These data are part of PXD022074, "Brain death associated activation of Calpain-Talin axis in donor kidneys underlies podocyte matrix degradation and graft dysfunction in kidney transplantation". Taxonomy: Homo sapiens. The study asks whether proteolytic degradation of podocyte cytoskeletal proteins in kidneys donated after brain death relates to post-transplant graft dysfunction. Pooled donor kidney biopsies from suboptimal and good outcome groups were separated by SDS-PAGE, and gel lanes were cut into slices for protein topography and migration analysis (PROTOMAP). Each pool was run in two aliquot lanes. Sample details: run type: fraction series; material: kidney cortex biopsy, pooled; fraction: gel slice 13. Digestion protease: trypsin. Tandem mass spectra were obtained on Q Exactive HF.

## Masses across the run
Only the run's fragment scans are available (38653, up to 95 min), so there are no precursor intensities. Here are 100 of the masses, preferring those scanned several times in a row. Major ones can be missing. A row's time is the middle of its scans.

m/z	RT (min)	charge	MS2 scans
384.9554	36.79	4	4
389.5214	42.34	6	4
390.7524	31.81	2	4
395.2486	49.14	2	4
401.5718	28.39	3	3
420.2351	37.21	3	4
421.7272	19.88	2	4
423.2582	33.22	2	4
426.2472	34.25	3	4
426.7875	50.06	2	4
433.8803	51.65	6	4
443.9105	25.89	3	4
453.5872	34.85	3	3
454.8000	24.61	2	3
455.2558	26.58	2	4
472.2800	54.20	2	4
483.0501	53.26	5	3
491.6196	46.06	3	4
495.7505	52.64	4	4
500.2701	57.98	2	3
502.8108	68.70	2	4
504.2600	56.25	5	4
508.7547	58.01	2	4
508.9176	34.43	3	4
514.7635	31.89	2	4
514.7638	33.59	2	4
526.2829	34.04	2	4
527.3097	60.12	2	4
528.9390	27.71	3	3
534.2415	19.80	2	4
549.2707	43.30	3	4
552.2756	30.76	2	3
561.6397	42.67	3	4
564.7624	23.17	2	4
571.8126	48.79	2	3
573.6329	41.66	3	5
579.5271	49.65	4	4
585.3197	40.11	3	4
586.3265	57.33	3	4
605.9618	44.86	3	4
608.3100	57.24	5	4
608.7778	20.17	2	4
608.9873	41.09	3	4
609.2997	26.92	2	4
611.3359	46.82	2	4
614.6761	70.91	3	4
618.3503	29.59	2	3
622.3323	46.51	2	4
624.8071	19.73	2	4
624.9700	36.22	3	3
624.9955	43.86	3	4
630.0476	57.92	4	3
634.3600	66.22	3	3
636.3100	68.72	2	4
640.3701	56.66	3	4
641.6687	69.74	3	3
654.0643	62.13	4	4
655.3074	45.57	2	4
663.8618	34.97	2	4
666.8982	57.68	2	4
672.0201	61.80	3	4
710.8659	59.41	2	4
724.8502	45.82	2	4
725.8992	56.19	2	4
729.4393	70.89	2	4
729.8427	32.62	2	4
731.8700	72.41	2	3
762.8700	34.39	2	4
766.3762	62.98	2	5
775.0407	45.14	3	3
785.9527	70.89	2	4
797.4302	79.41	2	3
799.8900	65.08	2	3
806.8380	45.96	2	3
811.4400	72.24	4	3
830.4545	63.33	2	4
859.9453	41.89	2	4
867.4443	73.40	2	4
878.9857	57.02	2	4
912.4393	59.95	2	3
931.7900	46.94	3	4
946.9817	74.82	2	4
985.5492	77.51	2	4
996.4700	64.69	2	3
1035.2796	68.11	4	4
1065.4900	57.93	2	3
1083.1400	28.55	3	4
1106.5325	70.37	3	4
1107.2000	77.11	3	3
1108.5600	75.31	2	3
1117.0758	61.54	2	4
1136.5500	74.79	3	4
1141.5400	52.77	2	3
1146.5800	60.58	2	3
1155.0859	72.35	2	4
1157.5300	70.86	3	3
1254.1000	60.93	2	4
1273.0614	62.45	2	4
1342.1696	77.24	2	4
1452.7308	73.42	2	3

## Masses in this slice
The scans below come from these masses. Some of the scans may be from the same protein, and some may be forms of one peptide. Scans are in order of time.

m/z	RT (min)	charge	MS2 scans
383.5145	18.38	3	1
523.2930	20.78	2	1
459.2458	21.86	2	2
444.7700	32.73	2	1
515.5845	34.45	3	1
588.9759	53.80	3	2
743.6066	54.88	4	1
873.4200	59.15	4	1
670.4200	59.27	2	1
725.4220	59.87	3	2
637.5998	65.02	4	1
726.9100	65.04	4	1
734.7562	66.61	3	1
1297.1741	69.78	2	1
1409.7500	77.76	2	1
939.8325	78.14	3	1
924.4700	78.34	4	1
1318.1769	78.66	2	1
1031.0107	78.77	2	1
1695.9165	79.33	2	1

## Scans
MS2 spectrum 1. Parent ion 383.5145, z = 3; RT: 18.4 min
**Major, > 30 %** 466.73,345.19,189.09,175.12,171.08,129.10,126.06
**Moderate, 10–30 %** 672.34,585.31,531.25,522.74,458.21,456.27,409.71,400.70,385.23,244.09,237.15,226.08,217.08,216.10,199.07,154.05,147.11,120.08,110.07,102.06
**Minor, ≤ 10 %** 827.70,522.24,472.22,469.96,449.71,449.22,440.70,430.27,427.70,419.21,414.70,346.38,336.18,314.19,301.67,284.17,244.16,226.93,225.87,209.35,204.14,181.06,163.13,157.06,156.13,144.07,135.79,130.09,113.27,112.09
Rank 1: SENESEAARR
Posterior probability: 99%
Protein: Vacuolar protein sorting-associated protein 4B (VPS4B, O75351)
Explained peaks: imm E = 102.06; imm R-NH3 = 112.09; y1 = 175.12; a2 = 189.09; b2-H2O = 199.07; internal EN-CO = 216.10; b2 = 217.08; internal EN-H2O = 226.08; y4++ = 237.15; internal EN = 244.09; y5++ = 301.67; y2-NH3 = 314.19; y6-H2O++ = 336.18; y6++ = 345.19; y3-NH3 = 385.23; y7-H2O++ = 400.70; y7++ = 409.71; y4-NH3 = 456.27; y8-NH3++ = 458.21; y8++ = 466.73; y9-H2O++ = 522.24; y9-NH3++ = 522.74; y9++ = 531.25; y5-NH3 = 585.31; y6-NH3 = 672.34

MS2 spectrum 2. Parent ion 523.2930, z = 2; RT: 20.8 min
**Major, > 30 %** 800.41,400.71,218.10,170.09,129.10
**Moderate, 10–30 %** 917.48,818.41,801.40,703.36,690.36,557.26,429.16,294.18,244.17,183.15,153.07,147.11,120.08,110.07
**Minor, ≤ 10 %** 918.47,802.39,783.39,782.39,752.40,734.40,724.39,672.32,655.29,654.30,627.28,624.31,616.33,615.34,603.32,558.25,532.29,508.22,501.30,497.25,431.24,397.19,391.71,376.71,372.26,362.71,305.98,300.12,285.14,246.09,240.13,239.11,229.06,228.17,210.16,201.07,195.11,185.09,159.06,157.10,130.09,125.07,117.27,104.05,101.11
Rank 1: KVQSATHFK
Posterior probability: 99%
Protein: Vacuolar protein sorting-associated protein 4B (VPS4B, O75351) (or a close relative)
Explained peaks: a1 = 101.11; imm H = 110.07; imm F = 120.08; y1-H2O = 129.10; y1-NH3 = 130.09; y1 = 147.11; b2-H2O = 210.16; b2 = 228.17; y2 = 294.18; b7++ = 376.71; internal SATH = 397.19; y7-H2O++ = 400.71; y3 = 431.24; y4 = 532.29; y5 = 603.32; y6 = 690.36; b7-H2O = 734.40; b7 = 752.40; y7-H2O = 800.41; y7 = 818.41; y8 = 917.48

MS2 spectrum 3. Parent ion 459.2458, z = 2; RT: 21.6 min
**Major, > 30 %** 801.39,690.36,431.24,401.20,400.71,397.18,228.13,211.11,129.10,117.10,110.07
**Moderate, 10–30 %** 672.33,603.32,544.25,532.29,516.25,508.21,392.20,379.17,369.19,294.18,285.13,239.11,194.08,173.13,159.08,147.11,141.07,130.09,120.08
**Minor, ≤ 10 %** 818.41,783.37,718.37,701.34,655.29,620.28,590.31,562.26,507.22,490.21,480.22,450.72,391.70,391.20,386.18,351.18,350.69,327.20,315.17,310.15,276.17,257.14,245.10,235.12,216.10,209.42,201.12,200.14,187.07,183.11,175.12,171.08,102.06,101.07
Compared with scan 2, this peptide measures about 128.09 Da lighter. Shared peaks include that scan's y1, y2, y3, y4, y5, y6 and y7.
Rank 1: VQSATHFK
Posterior probability: 99%
Protein: Vacuolar protein sorting-associated protein 4B (VPS4B, O75351) (or a close relative)
Explained peaks: imm Q = 101.07; imm H = 110.07; imm F = 120.08; y1-H2O = 129.10; y1-NH3 = 130.09; internal SA-H2O = 141.07; y1 = 147.11; internal SA = 159.08; a2 = 200.14; b2-NH3 = 211.11; internal QS = 216.10; b2 = 228.13; internal TH = 239.11; internal HF-CO = 257.14; y2-H2O = 276.17; internal HF = 285.13; y2 = 294.18; internal ATH = 310.15; b3 = 315.17; internal SATH = 397.18; y7-H2O++ = 400.71; y7-NH3++ = 401.20; y3 = 431.24; y4 = 532.29; y5 = 603.32; y6 = 690.36; y7-NH3 = 801.39; y7 = 818.41

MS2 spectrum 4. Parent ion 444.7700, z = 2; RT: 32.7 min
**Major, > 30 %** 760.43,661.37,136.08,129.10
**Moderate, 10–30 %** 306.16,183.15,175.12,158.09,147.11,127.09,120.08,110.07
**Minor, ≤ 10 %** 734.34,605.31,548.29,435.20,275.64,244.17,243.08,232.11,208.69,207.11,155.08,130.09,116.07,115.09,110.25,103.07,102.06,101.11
Rank 1: KVLLEMR
Posterior probability: 99%
Protein: Tyrosine-protein phosphatase non-receptor type 1 (PTPN1, P18031)
Explained peaks: a1 = 101.11; imm E = 102.06; y1-NH3 = 158.09; y1 = 175.12; y2 = 306.16; y3 = 435.20; y4 = 548.29; y5 = 661.37; y6 = 760.43

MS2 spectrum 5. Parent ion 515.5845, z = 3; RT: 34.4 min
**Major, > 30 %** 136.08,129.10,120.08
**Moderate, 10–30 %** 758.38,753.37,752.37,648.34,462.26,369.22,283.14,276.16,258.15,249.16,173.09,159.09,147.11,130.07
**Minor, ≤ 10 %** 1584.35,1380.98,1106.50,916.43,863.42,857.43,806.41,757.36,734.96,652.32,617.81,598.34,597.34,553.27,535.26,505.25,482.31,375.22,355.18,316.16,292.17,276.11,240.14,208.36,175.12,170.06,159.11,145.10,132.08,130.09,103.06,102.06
Rank 1: FYKNEGGTWSVEK
Posterior probability: 99%
Protein: Methanethiol oxidase (SELENBP1, Q13228)
Explained peaks: imm E = 102.06; imm F = 120.08; y1-H2O = 129.10; y2-NH3++ = 130.07; y1-NH3 = 130.09; imm Y = 136.08; y1 = 147.11; imm W = 159.09; y2-H2O = 258.15; y2 = 276.16; a2 = 283.14; internal YK = 292.17; y5-NH3++ = 316.16; y3 = 375.22; y4 = 462.26; b4-H2O = 535.26; b4 = 553.27; y11++ = 617.81; y5 = 648.34; y7 = 806.41; y8 = 863.42; y10 = 1106.50
Apparently also in the isolation window: TAVC[+57.0215]DIPPR/2 at m/z 514.76, with b2 = 173.09; y1 = 175.12; y3 = 369.22; y4 = 482.31; y5 = 597.34; y6 = 757.36

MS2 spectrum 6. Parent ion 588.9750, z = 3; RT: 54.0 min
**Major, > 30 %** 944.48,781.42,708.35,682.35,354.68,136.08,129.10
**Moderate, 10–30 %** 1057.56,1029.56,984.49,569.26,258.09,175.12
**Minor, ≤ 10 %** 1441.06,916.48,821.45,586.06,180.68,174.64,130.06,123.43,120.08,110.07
Rank 1: GPREEIVYLPC[+57.0215]IYR
Posterior probability: 90%
Protein: Methanethiol oxidase (SELENBP1, Q13228)
Explained peaks: imm Y = 136.08; y1 = 175.12; internal PC[+57.0215] = 258.09; y5++ = 354.68; b5 = 569.26; b6 = 682.35; y5 = 708.35; b7 = 781.42; y6 = 821.45; b8 = 944.48; y7 = 984.49; b9 = 1057.56

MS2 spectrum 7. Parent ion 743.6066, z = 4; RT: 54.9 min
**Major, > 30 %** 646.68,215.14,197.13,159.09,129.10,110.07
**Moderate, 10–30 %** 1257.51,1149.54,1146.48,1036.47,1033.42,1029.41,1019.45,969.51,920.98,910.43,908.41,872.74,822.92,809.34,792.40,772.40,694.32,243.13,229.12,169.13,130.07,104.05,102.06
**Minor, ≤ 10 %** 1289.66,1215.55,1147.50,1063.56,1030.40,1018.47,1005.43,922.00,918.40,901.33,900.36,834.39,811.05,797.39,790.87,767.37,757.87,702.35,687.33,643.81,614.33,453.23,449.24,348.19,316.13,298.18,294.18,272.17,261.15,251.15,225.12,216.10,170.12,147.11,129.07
Rank 1: EILDAMNRDC[+57.0215]GIPLSHLQVDGGMTSNK
Posterior probability: 99%
Protein: Glycerol kinase (GK, P32189) (or a close relative)
Explained peaks: a1 = 102.06; imm M = 104.05; imm H = 110.07; y1-H2O = 129.10; y1 = 147.11; a2 = 215.14; y4++ = 225.12; internal LD = 229.12; b2 = 243.13; internal HL = 251.15; y2 = 261.15; internal PLS = 298.18; y3 = 348.19; y4 = 449.24; b4-H2O = 453.23; y12++ = 643.81; y13++ = 687.33; y7 = 694.32; b14-H2O++ = 790.87; y15++ = 792.40; y8 = 809.34; y23+++ = 834.39; y24+++ = 872.74; y9 = 908.41; y25+++ = 910.43; y10-H2O = 1018.47; y10-NH3 = 1019.45; y10 = 1036.47; y11 = 1149.54; y22++ = 1215.55; b11-H2O = 1257.51
Apparently also in the isolation window: KPEDWDEEMDGEWEPPVIQNPEYKGEWKPR/5 at m/z 743.54, with y2 = 272.17; y6 = 772.40; b8 = 1029.41; y8 = 1063.56; y10 = 1289.66

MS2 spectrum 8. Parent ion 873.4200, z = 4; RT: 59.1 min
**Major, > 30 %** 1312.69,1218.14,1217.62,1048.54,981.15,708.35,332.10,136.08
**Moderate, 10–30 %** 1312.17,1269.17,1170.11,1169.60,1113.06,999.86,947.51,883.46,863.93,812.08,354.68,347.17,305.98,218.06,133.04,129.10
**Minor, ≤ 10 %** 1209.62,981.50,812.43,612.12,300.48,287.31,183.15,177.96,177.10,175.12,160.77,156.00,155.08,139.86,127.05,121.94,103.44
Rank 1: C[+57.0215]GNC[+57.0215]GPGYSTPLEAMKGPREEIVYLPC[+57.0215]IYR with an M+3 precursor
Posterior probability: 60%
Protein: Methanethiol oxidase (SELENBP1, Q13228), if the peptide is right
Explained peaks: a1 = 133.04; imm Y = 136.08; y1 = 175.12; b2 = 218.06; b3 = 332.10; y5++ = 354.68; y5 = 708.35; y20+++ = 812.08; y20++ = 1217.62

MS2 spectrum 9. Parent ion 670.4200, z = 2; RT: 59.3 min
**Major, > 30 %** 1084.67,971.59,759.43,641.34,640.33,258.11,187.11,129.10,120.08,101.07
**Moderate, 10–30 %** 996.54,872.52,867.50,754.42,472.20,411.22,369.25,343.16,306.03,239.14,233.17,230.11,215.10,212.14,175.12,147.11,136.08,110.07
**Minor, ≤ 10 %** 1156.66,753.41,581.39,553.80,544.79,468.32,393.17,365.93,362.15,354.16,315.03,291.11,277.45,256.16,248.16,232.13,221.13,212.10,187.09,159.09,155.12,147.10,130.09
Rank 1: [+26.0157]-TKLVLPSLISSR
Posterior probability: 35%
Protein: Methanethiol oxidase (SELENBP1, Q13228), if the peptide is right
Explained peaks: y1 = 175.12; b2-NH3 = 239.14; b2 = 256.16; b3 = 369.25; b4 = 468.32; b5 = 581.39; y7 = 759.43; y8 = 872.52; y9 = 971.59; y10 = 1084.67

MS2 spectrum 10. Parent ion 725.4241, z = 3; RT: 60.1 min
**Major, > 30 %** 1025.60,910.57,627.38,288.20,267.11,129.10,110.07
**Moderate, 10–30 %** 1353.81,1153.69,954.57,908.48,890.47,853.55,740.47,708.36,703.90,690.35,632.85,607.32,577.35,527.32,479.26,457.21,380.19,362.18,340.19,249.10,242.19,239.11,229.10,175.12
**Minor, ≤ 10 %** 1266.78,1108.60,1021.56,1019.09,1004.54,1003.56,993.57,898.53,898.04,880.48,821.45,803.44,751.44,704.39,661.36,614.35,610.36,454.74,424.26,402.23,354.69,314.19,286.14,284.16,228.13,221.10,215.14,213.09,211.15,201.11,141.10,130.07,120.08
Rank 1: HEIVQTLSLKDGLIPLEIR
Posterior probability: 99%
Protein: Methanethiol oxidase (SELENBP1, Q13228)
Explained peaks: imm H = 110.07; y1 = 175.12; internal IP = 211.15; internal TL = 215.14; internal VQ = 228.13; a2 = 239.11; internal LK = 242.19; b2-H2O = 249.10; b2 = 267.11; internal DGL = 286.14; y2 = 288.20; y5++ = 314.19; internal PLE = 340.19; b6++ = 354.69; b3-H2O = 362.18; b3 = 380.19; b7-H2O++ = 402.23; b8++ = 454.74; b4 = 479.26; y10++ = 577.35; b5 = 607.32; y5-NH3 = 610.36; y5 = 627.38; b11++ = 632.85; b12++ = 661.36; b6-H2O = 690.35; b6 = 708.36; y6 = 740.47; b7-H2O = 803.44; b7 = 821.45; y7 = 853.55; a8 = 880.48; b8-H2O = 890.47; y16++ = 898.04; y16++ iso1 = 898.53; b8 = 908.48; y8 = 910.57; y17++ = 954.57; a9 = 993.57; b9-H2O = 1003.56; b9-NH3 = 1004.54; y18++ = 1019.09; b9 = 1021.56; y9 = 1025.60; y10 = 1153.69; y11 = 1266.78; y12 = 1353.81

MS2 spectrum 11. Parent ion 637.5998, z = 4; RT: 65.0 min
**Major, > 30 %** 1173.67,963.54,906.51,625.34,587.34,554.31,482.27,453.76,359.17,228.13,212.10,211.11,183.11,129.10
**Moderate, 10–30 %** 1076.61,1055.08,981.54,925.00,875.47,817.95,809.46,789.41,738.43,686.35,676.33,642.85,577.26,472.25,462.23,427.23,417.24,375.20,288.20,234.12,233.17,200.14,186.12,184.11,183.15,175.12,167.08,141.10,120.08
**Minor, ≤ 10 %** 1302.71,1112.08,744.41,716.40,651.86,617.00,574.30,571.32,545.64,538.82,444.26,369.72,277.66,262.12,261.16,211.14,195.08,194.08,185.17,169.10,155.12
Rank 1: LNPNFLVDFGKEPLGPALAHELR
Posterior probability: 99%
Protein: Methanethiol oxidase (SELENBP1, Q13228)
Explained peaks: imm F = 120.08; internal PA-CO = 141.10; internal PA = 169.10; y1 = 175.12; internal PL-CO = 183.15; internal NP-CO = 184.11; internal GK = 186.12; a2 = 200.14; b2-NH3 = 211.11; internal PL = 211.14; internal NP = 212.10; b2 = 228.13; internal FL-CO = 233.17; internal NF-CO = 234.12; internal FL = 261.16; internal NF = 262.12; y4++ = 277.66; y2 = 288.20; internal PNF = 359.17; y6++ = 369.72; internal NFL = 375.20; y3 = 417.24; y8++ = 453.76; internal FGKE = 462.23; internal PNFL = 472.25; y9++ = 482.27; y10++ = 538.82; y15+++ = 545.64; y4 = 554.31; internal PNFLV = 571.32; y11++ = 587.34; y17+++ = 617.00; y5 = 625.34; y12-H2O++ = 642.85; y12++ = 651.86; internal PNFLVD = 686.35; y6 = 738.43; y14++ = 744.41; y7 = 809.46; y15++ = 817.95; y16++ = 875.47; y8 = 906.51; y17++ = 925.00; y9 = 963.54; y18++ = 981.54; y19++ = 1055.08; y11 = 1173.67; y12 = 1302.71

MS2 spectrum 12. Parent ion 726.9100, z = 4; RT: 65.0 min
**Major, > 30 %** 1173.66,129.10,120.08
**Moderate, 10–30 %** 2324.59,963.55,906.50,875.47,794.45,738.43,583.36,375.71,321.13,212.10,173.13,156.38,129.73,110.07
Rank 1: GGLKLNPNFLVDFGKEPLGPALAHELR with an M+2 precursor
Posterior probability: 85%
Protein: Methanethiol oxidase (SELENBP1, Q13228)
Explained peaks: imm H = 110.07; imm F = 120.08; internal NP = 212.10; b6 = 583.36; y6 = 738.43; b8 = 794.45; y16++ = 875.47; y8 = 906.50; y9 = 963.55; y11 = 1173.66

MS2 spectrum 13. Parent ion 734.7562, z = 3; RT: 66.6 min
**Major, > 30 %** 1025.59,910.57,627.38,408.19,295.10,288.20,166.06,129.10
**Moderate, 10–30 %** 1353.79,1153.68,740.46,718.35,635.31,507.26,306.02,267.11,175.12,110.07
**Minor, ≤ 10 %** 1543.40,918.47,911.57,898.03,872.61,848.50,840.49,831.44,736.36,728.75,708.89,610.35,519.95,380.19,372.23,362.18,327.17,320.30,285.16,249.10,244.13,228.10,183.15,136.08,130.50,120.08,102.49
Compared with scan 10, this peptide measures about 28.00 Da heavier. The peaks in common include that scan's y2, y5, y6, y8, y9, y10, y12 and y16++. Shifted by that mass: scan 10's b2 to 295.10, b3 to 408.19, b4 to 507.26, b5 to 635.31, b6 to 736.36.
Rank 1: [+27.9949]-HEIVQTLSLKDGLIPLEIR
Posterior probability: 90%
Protein: Methanethiol oxidase (SELENBP1, Q13228)
Explained peaks: imm H = 110.07; b1 = 166.06; y1 = 175.12; internal KD = 244.13; a2 = 267.11; y2 = 288.20; b2 = 295.10; a3 = 380.19; b3 = 408.19; b4 = 507.26; y5-NH3 = 610.35; y5 = 627.38; b5 = 635.31; b6-H2O = 718.35; prec-H2O+++ = 728.75; b6 = 736.36; y6 = 740.46; b7-H2O = 831.44; y15++ = 848.50; y16++ = 898.03; y8 = 910.57; b8-H2O = 918.47; y9 = 1025.59; y10 = 1153.68; y12 = 1353.79

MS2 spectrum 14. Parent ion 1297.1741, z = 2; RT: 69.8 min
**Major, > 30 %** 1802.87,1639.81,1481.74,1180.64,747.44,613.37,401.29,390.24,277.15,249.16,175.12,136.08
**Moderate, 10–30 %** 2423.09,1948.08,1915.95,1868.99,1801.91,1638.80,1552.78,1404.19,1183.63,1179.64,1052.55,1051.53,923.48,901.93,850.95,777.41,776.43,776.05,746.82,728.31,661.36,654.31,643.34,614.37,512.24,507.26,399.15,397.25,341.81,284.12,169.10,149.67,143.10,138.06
Rank 1: LYITTSLYSAWDKQFYPDLIR
Posterior probability: 99%
Protein: Methanethiol oxidase (SELENBP1, Q13228)
Explained peaks: imm Y = 136.08; y1 = 175.12; a2 = 249.16; b2 = 277.15; b3 = 390.24; y3 = 401.29; y5 = 613.37; b6-H2O = 661.36; y6 = 776.43; y7 = 923.48; y9 = 1179.64; y13 = 1638.80; y14 = 1801.91

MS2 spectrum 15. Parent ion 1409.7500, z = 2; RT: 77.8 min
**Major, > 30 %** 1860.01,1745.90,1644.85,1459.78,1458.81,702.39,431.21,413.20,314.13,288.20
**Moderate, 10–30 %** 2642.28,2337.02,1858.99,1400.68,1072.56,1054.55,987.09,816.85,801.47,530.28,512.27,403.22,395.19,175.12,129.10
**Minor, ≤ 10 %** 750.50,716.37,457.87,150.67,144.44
Rank 1: ETTVVWDKITGEPLYNAVVWLDLR with an M+1 precursor
Posterior probability: 99%
Protein: Glycerol kinase (GK, P32189) (or a close relative)
Explained peaks: y1 = 175.12; y2 = 288.20; b3-H2O = 314.13; y3 = 403.22; b4-H2O = 413.20; b4 = 431.21; b5-H2O = 512.27; b5 = 530.28; y5 = 702.39; b6 = 716.37; y6 = 801.47; b9-H2O = 1054.55; b9 = 1072.56; y12 = 1458.81; y14 = 1644.85; y15 = 1745.90; y16 = 1858.99; y16 iso1 = 1860.01

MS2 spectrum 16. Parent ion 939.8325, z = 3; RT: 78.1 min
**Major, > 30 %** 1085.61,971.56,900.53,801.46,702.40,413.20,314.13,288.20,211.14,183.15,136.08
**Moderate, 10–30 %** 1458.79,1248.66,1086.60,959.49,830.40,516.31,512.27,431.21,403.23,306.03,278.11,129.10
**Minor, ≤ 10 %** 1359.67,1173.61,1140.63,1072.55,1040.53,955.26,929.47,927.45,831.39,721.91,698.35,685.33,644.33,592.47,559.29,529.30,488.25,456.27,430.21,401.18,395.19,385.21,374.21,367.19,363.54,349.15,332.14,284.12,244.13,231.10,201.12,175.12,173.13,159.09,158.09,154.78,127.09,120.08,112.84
Rank 1: ETTVVWDKITGEPLYNAVVWLDLR
Posterior probability: 99%
Protein: Glycerol kinase (GK, P32189) (or a close relative)
Explained peaks: imm Y = 136.08; y1-NH3 = 158.09; imm W = 159.09; internal TV-CO = 173.13; y1 = 175.12; internal PL-CO = 183.15; internal TV = 201.12; internal PL = 211.14; b2 = 231.10; internal DK = 244.13; internal YN = 278.11; internal GEP = 284.12; y2 = 288.20; b3-H2O = 314.13; b3 = 332.14; internal YNA = 349.15; internal PLY = 374.21; internal VWD = 401.18; y3 = 403.23; b4-H2O = 413.20; internal WDK = 430.21; b4 = 431.21; internal PLYN = 488.25; b5-H2O = 512.27; y4 = 516.31; internal PLYNA = 559.29; b6-H2O = 698.35; y5 = 702.40; y6 = 801.46; b7 = 831.39; y7 = 900.53; b8 = 959.49; y8 = 971.56; b9 = 1072.55; y9 = 1085.61; b10 = 1173.61; y10 = 1248.66; b12 = 1359.67; y12 = 1458.79

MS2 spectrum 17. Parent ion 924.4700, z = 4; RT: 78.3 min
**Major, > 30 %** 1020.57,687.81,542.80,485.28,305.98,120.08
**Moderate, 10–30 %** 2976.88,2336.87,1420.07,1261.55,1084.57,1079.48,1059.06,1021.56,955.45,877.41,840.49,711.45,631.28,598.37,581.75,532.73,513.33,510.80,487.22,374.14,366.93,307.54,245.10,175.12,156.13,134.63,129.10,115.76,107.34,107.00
Rank 1: TMLFNIHSLEWDKQLC[+57.0215]EFFGIPM[+15.9949]EILPNVR with an M+1 precursor
Posterior probability: 50%
Protein: Glycerol kinase (GK, P32189), if the peptide is right
Explained peaks: imm F = 120.08; y1 = 175.12; internal PM[+15.9949]E = 374.14; y4 = 485.28; internal IPM[+15.9949]E = 487.22; y9-CH4SO++ = 510.80; y9++ = 542.80; y5 = 598.37; y6 = 711.45; y7 = 840.49; y9 = 1084.57

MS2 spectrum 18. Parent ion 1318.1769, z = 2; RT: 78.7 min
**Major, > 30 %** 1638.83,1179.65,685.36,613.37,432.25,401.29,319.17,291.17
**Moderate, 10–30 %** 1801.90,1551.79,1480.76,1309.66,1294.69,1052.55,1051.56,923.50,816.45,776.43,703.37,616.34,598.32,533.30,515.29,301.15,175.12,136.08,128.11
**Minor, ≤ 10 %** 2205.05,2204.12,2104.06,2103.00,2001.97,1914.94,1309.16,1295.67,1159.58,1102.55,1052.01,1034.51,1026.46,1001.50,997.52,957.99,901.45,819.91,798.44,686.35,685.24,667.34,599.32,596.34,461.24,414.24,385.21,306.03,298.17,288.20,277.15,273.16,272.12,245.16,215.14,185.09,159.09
Compared with scan 14, this peptide measures about 42.01 Da heavier. Shared peaks include that scan's y1, y3, y5, y6, y7, y9, y13 and y14. Moved by the same mass: that scan's b2 to 319.17, b3 to 432.25.
Rank 1: [+42.0106]-LYITTSLYSAWDKQFYPDLIR
Posterior probability: 90%
Protein: Methanethiol oxidase (SELENBP1, Q13228)
Explained peaks: a1 = 128.11; imm Y = 136.08; imm W = 159.09; y1 = 175.12; internal IT = 215.14; internal YI = 277.15; y2 = 288.20; a2 = 291.17; b2-H2O = 301.15; b2 = 319.17; y3 = 401.29; b3-H2O = 414.24; b3 = 432.25; b4-H2O = 515.29; b4 = 533.30; y5-NH3 = 596.34; y5 = 613.37; b5-H2O = 616.34; b6-H2O = 703.37; y6 = 776.43; b7-H2O = 816.45; y13++ = 819.91; y14++ = 901.45; y7 = 923.50; y15++ = 957.99; b8 = 997.52; y16++ = 1001.50; y8 = 1051.56; b17-NH3++ = 1052.01; y18++ = 1102.55; y9 = 1179.65; y10 = 1294.69; prec-H2O++ = 1309.16; prec-NH3++ = 1309.66; y11 = 1480.76; y12 = 1551.79; y13 = 1638.83; y14 = 1801.90; b17-NH3 = 2103.00; y18 = 2204.12

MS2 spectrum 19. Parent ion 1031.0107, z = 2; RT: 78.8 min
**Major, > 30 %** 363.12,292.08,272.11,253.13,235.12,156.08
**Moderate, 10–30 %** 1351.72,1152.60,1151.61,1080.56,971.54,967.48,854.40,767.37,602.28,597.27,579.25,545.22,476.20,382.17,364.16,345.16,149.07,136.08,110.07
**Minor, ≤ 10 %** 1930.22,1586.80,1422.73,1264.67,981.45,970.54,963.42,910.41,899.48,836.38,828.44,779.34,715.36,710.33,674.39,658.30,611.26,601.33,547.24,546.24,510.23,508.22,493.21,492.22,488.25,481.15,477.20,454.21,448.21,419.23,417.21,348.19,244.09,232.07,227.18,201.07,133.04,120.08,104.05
Rank 1: MC[+57.0215]ALYASLALLSGLSQEPH
Posterior probability: 98%
Protein: Gasdermin-D (GSDMD, P57764)
Explained peaks: imm M = 104.05; imm H = 110.07; imm C(cam) = 133.04; imm Y = 136.08; y1 = 156.08; internal LL = 227.18; internal C[+57.0215]A = 232.07; y2-H2O = 235.12; y2 = 253.13; b2 = 292.08; internal C[+57.0215]AL = 345.16; internal ALY = 348.19; b3 = 363.12; y3-H2O = 364.16; y3 = 382.17; internal ALYA = 419.23; a4 = 448.21; b4 = 476.20; y4-H2O = 492.22; y4-NH3 = 493.21; internal C[+57.0215]ALY = 508.22; y4 = 510.23; y5-H2O = 579.25; y5 = 597.27; y7 = 767.37; y8 = 854.40; b8 = 910.41; y9 = 967.48; b9 = 981.45; y10 = 1080.56; y11 = 1151.61; y12 = 1264.67; y13 = 1351.72

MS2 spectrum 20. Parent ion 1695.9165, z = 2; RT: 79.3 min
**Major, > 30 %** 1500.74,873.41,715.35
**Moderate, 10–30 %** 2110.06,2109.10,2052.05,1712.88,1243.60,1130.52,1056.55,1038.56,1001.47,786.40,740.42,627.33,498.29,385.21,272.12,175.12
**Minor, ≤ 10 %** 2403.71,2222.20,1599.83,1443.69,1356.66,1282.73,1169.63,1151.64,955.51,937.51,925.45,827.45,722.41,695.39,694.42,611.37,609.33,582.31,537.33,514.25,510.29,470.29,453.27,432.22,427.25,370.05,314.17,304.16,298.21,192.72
Rank 1: LLAEALESQTLLGPLELVGSLLEQSAPWQER
Posterior probability: 99%
Protein: Gasdermin-D (GSDMD, P57764)
Explained peaks: y1 = 175.12; internal AEA = 272.12; b3 = 298.21; y2 = 304.16; internal LAE = 314.17; internal LAEA = 385.21; b4 = 427.25; y3 = 432.22; internal PLEL = 453.27; b5 = 498.29; b6 = 611.37; y5 = 715.35; b7-H2O = 722.41; b7 = 740.42; y6 = 786.40; b8 = 827.45; y7 = 873.41; b9 = 955.51; y8 = 1001.47; b10-H2O = 1038.56; b10 = 1056.55; y9 = 1130.52; b11-H2O = 1151.64; b11 = 1169.63; y10 = 1243.60; b12 = 1282.73; y11 = 1356.66; y12 = 1443.69; y13 = 1500.74; y14 = 1599.83; y15 = 1712.88; y18 = 2052.05; y19 = 2109.10; y20 = 2222.20

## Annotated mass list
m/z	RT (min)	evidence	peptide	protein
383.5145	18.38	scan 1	SENESEAARR	VPS4B
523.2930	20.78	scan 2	KVQSATHFK	VPS4B (or a close relative)
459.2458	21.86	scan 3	VQSATHFK	VPS4B (or a close relative)
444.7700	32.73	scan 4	KVLLEMR	PTPN1
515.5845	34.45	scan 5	FYKNEGGTWSVEK	SELENBP1
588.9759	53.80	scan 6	GPREEIVYLPC[+57.0215]IYR	SELENBP1
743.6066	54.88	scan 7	EILDAMNRDC[+57.0215]GIPLSHLQVDGGMTSNK	GK (or a close relative)
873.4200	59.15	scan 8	C[+57.0215]GNC[+57.0215]GPGYSTPLEAMKGPREEIVYLPC[+57.0215]IYR with an M+3 precursor (uncertain)	SELENBP1, if the peptide is right
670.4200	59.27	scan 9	[+26.0157]-TKLVLPSLISSR (only a guess)	SELENBP1, if the peptide is right
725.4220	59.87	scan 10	HEIVQTLSLKDGLIPLEIR	SELENBP1
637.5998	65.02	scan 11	LNPNFLVDFGKEPLGPALAHELR	SELENBP1
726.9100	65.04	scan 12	GGLKLNPNFLVDFGKEPLGPALAHELR with an M+2 precursor	SELENBP1
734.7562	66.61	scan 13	[+27.9949]-HEIVQTLSLKDGLIPLEIR	SELENBP1
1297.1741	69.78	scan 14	LYITTSLYSAWDKQFYPDLIR	SELENBP1
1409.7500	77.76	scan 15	ETTVVWDKITGEPLYNAVVWLDLR with an M+1 precursor	GK (or a close relative)
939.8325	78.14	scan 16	ETTVVWDKITGEPLYNAVVWLDLR	GK (or a close relative)
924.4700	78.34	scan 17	TMLFNIHSLEWDKQLC[+57.0215]EFFGIPM[+15.9949]EILPNVR with an M+1 precursor (uncertain)	GK, if the peptide is right
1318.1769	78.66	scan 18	[+42.0106]-LYITTSLYSAWDKQFYPDLIR	SELENBP1
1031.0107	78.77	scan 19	MC[+57.0215]ALYASLALLSGLSQEPH	GSDMD
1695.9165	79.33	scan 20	LLAEALESQTLLGPLELVGSLLEQSAPWQER	GSDMD

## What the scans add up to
- Scans 1, 2 and 3: 3 peptides of Vacuolar protein sorting-associated protein 4B (VPS4B, O75351). These scans cover residues 244-253 and 355-363 of its 444 residues. 2 of the peptides could also come from a close relative.
- Scans 5, 6, 10, 11, 12, 13, 14 and 18: 6 peptides of Methanethiol oxidase (SELENBP1, Q13228). These scans cover residues 21-34, 236-254, 277-289, 399-419 and 434-460 of its 472 residues. Scans 8 and 9 may belong here too.
- Scans 7, 15 and 16: 2 peptides of Glycerol kinase (GK, P32189). These scans cover residues 95-118 and 412-438 of its 559 residues. Each could also come from a close relative. Scan 17 may belong here too.
- Scans 19 and 20: 2 peptides of Gasdermin-D (GSDMD, P57764). These scans cover residues 388-418 and 466-484 of its 484 residues.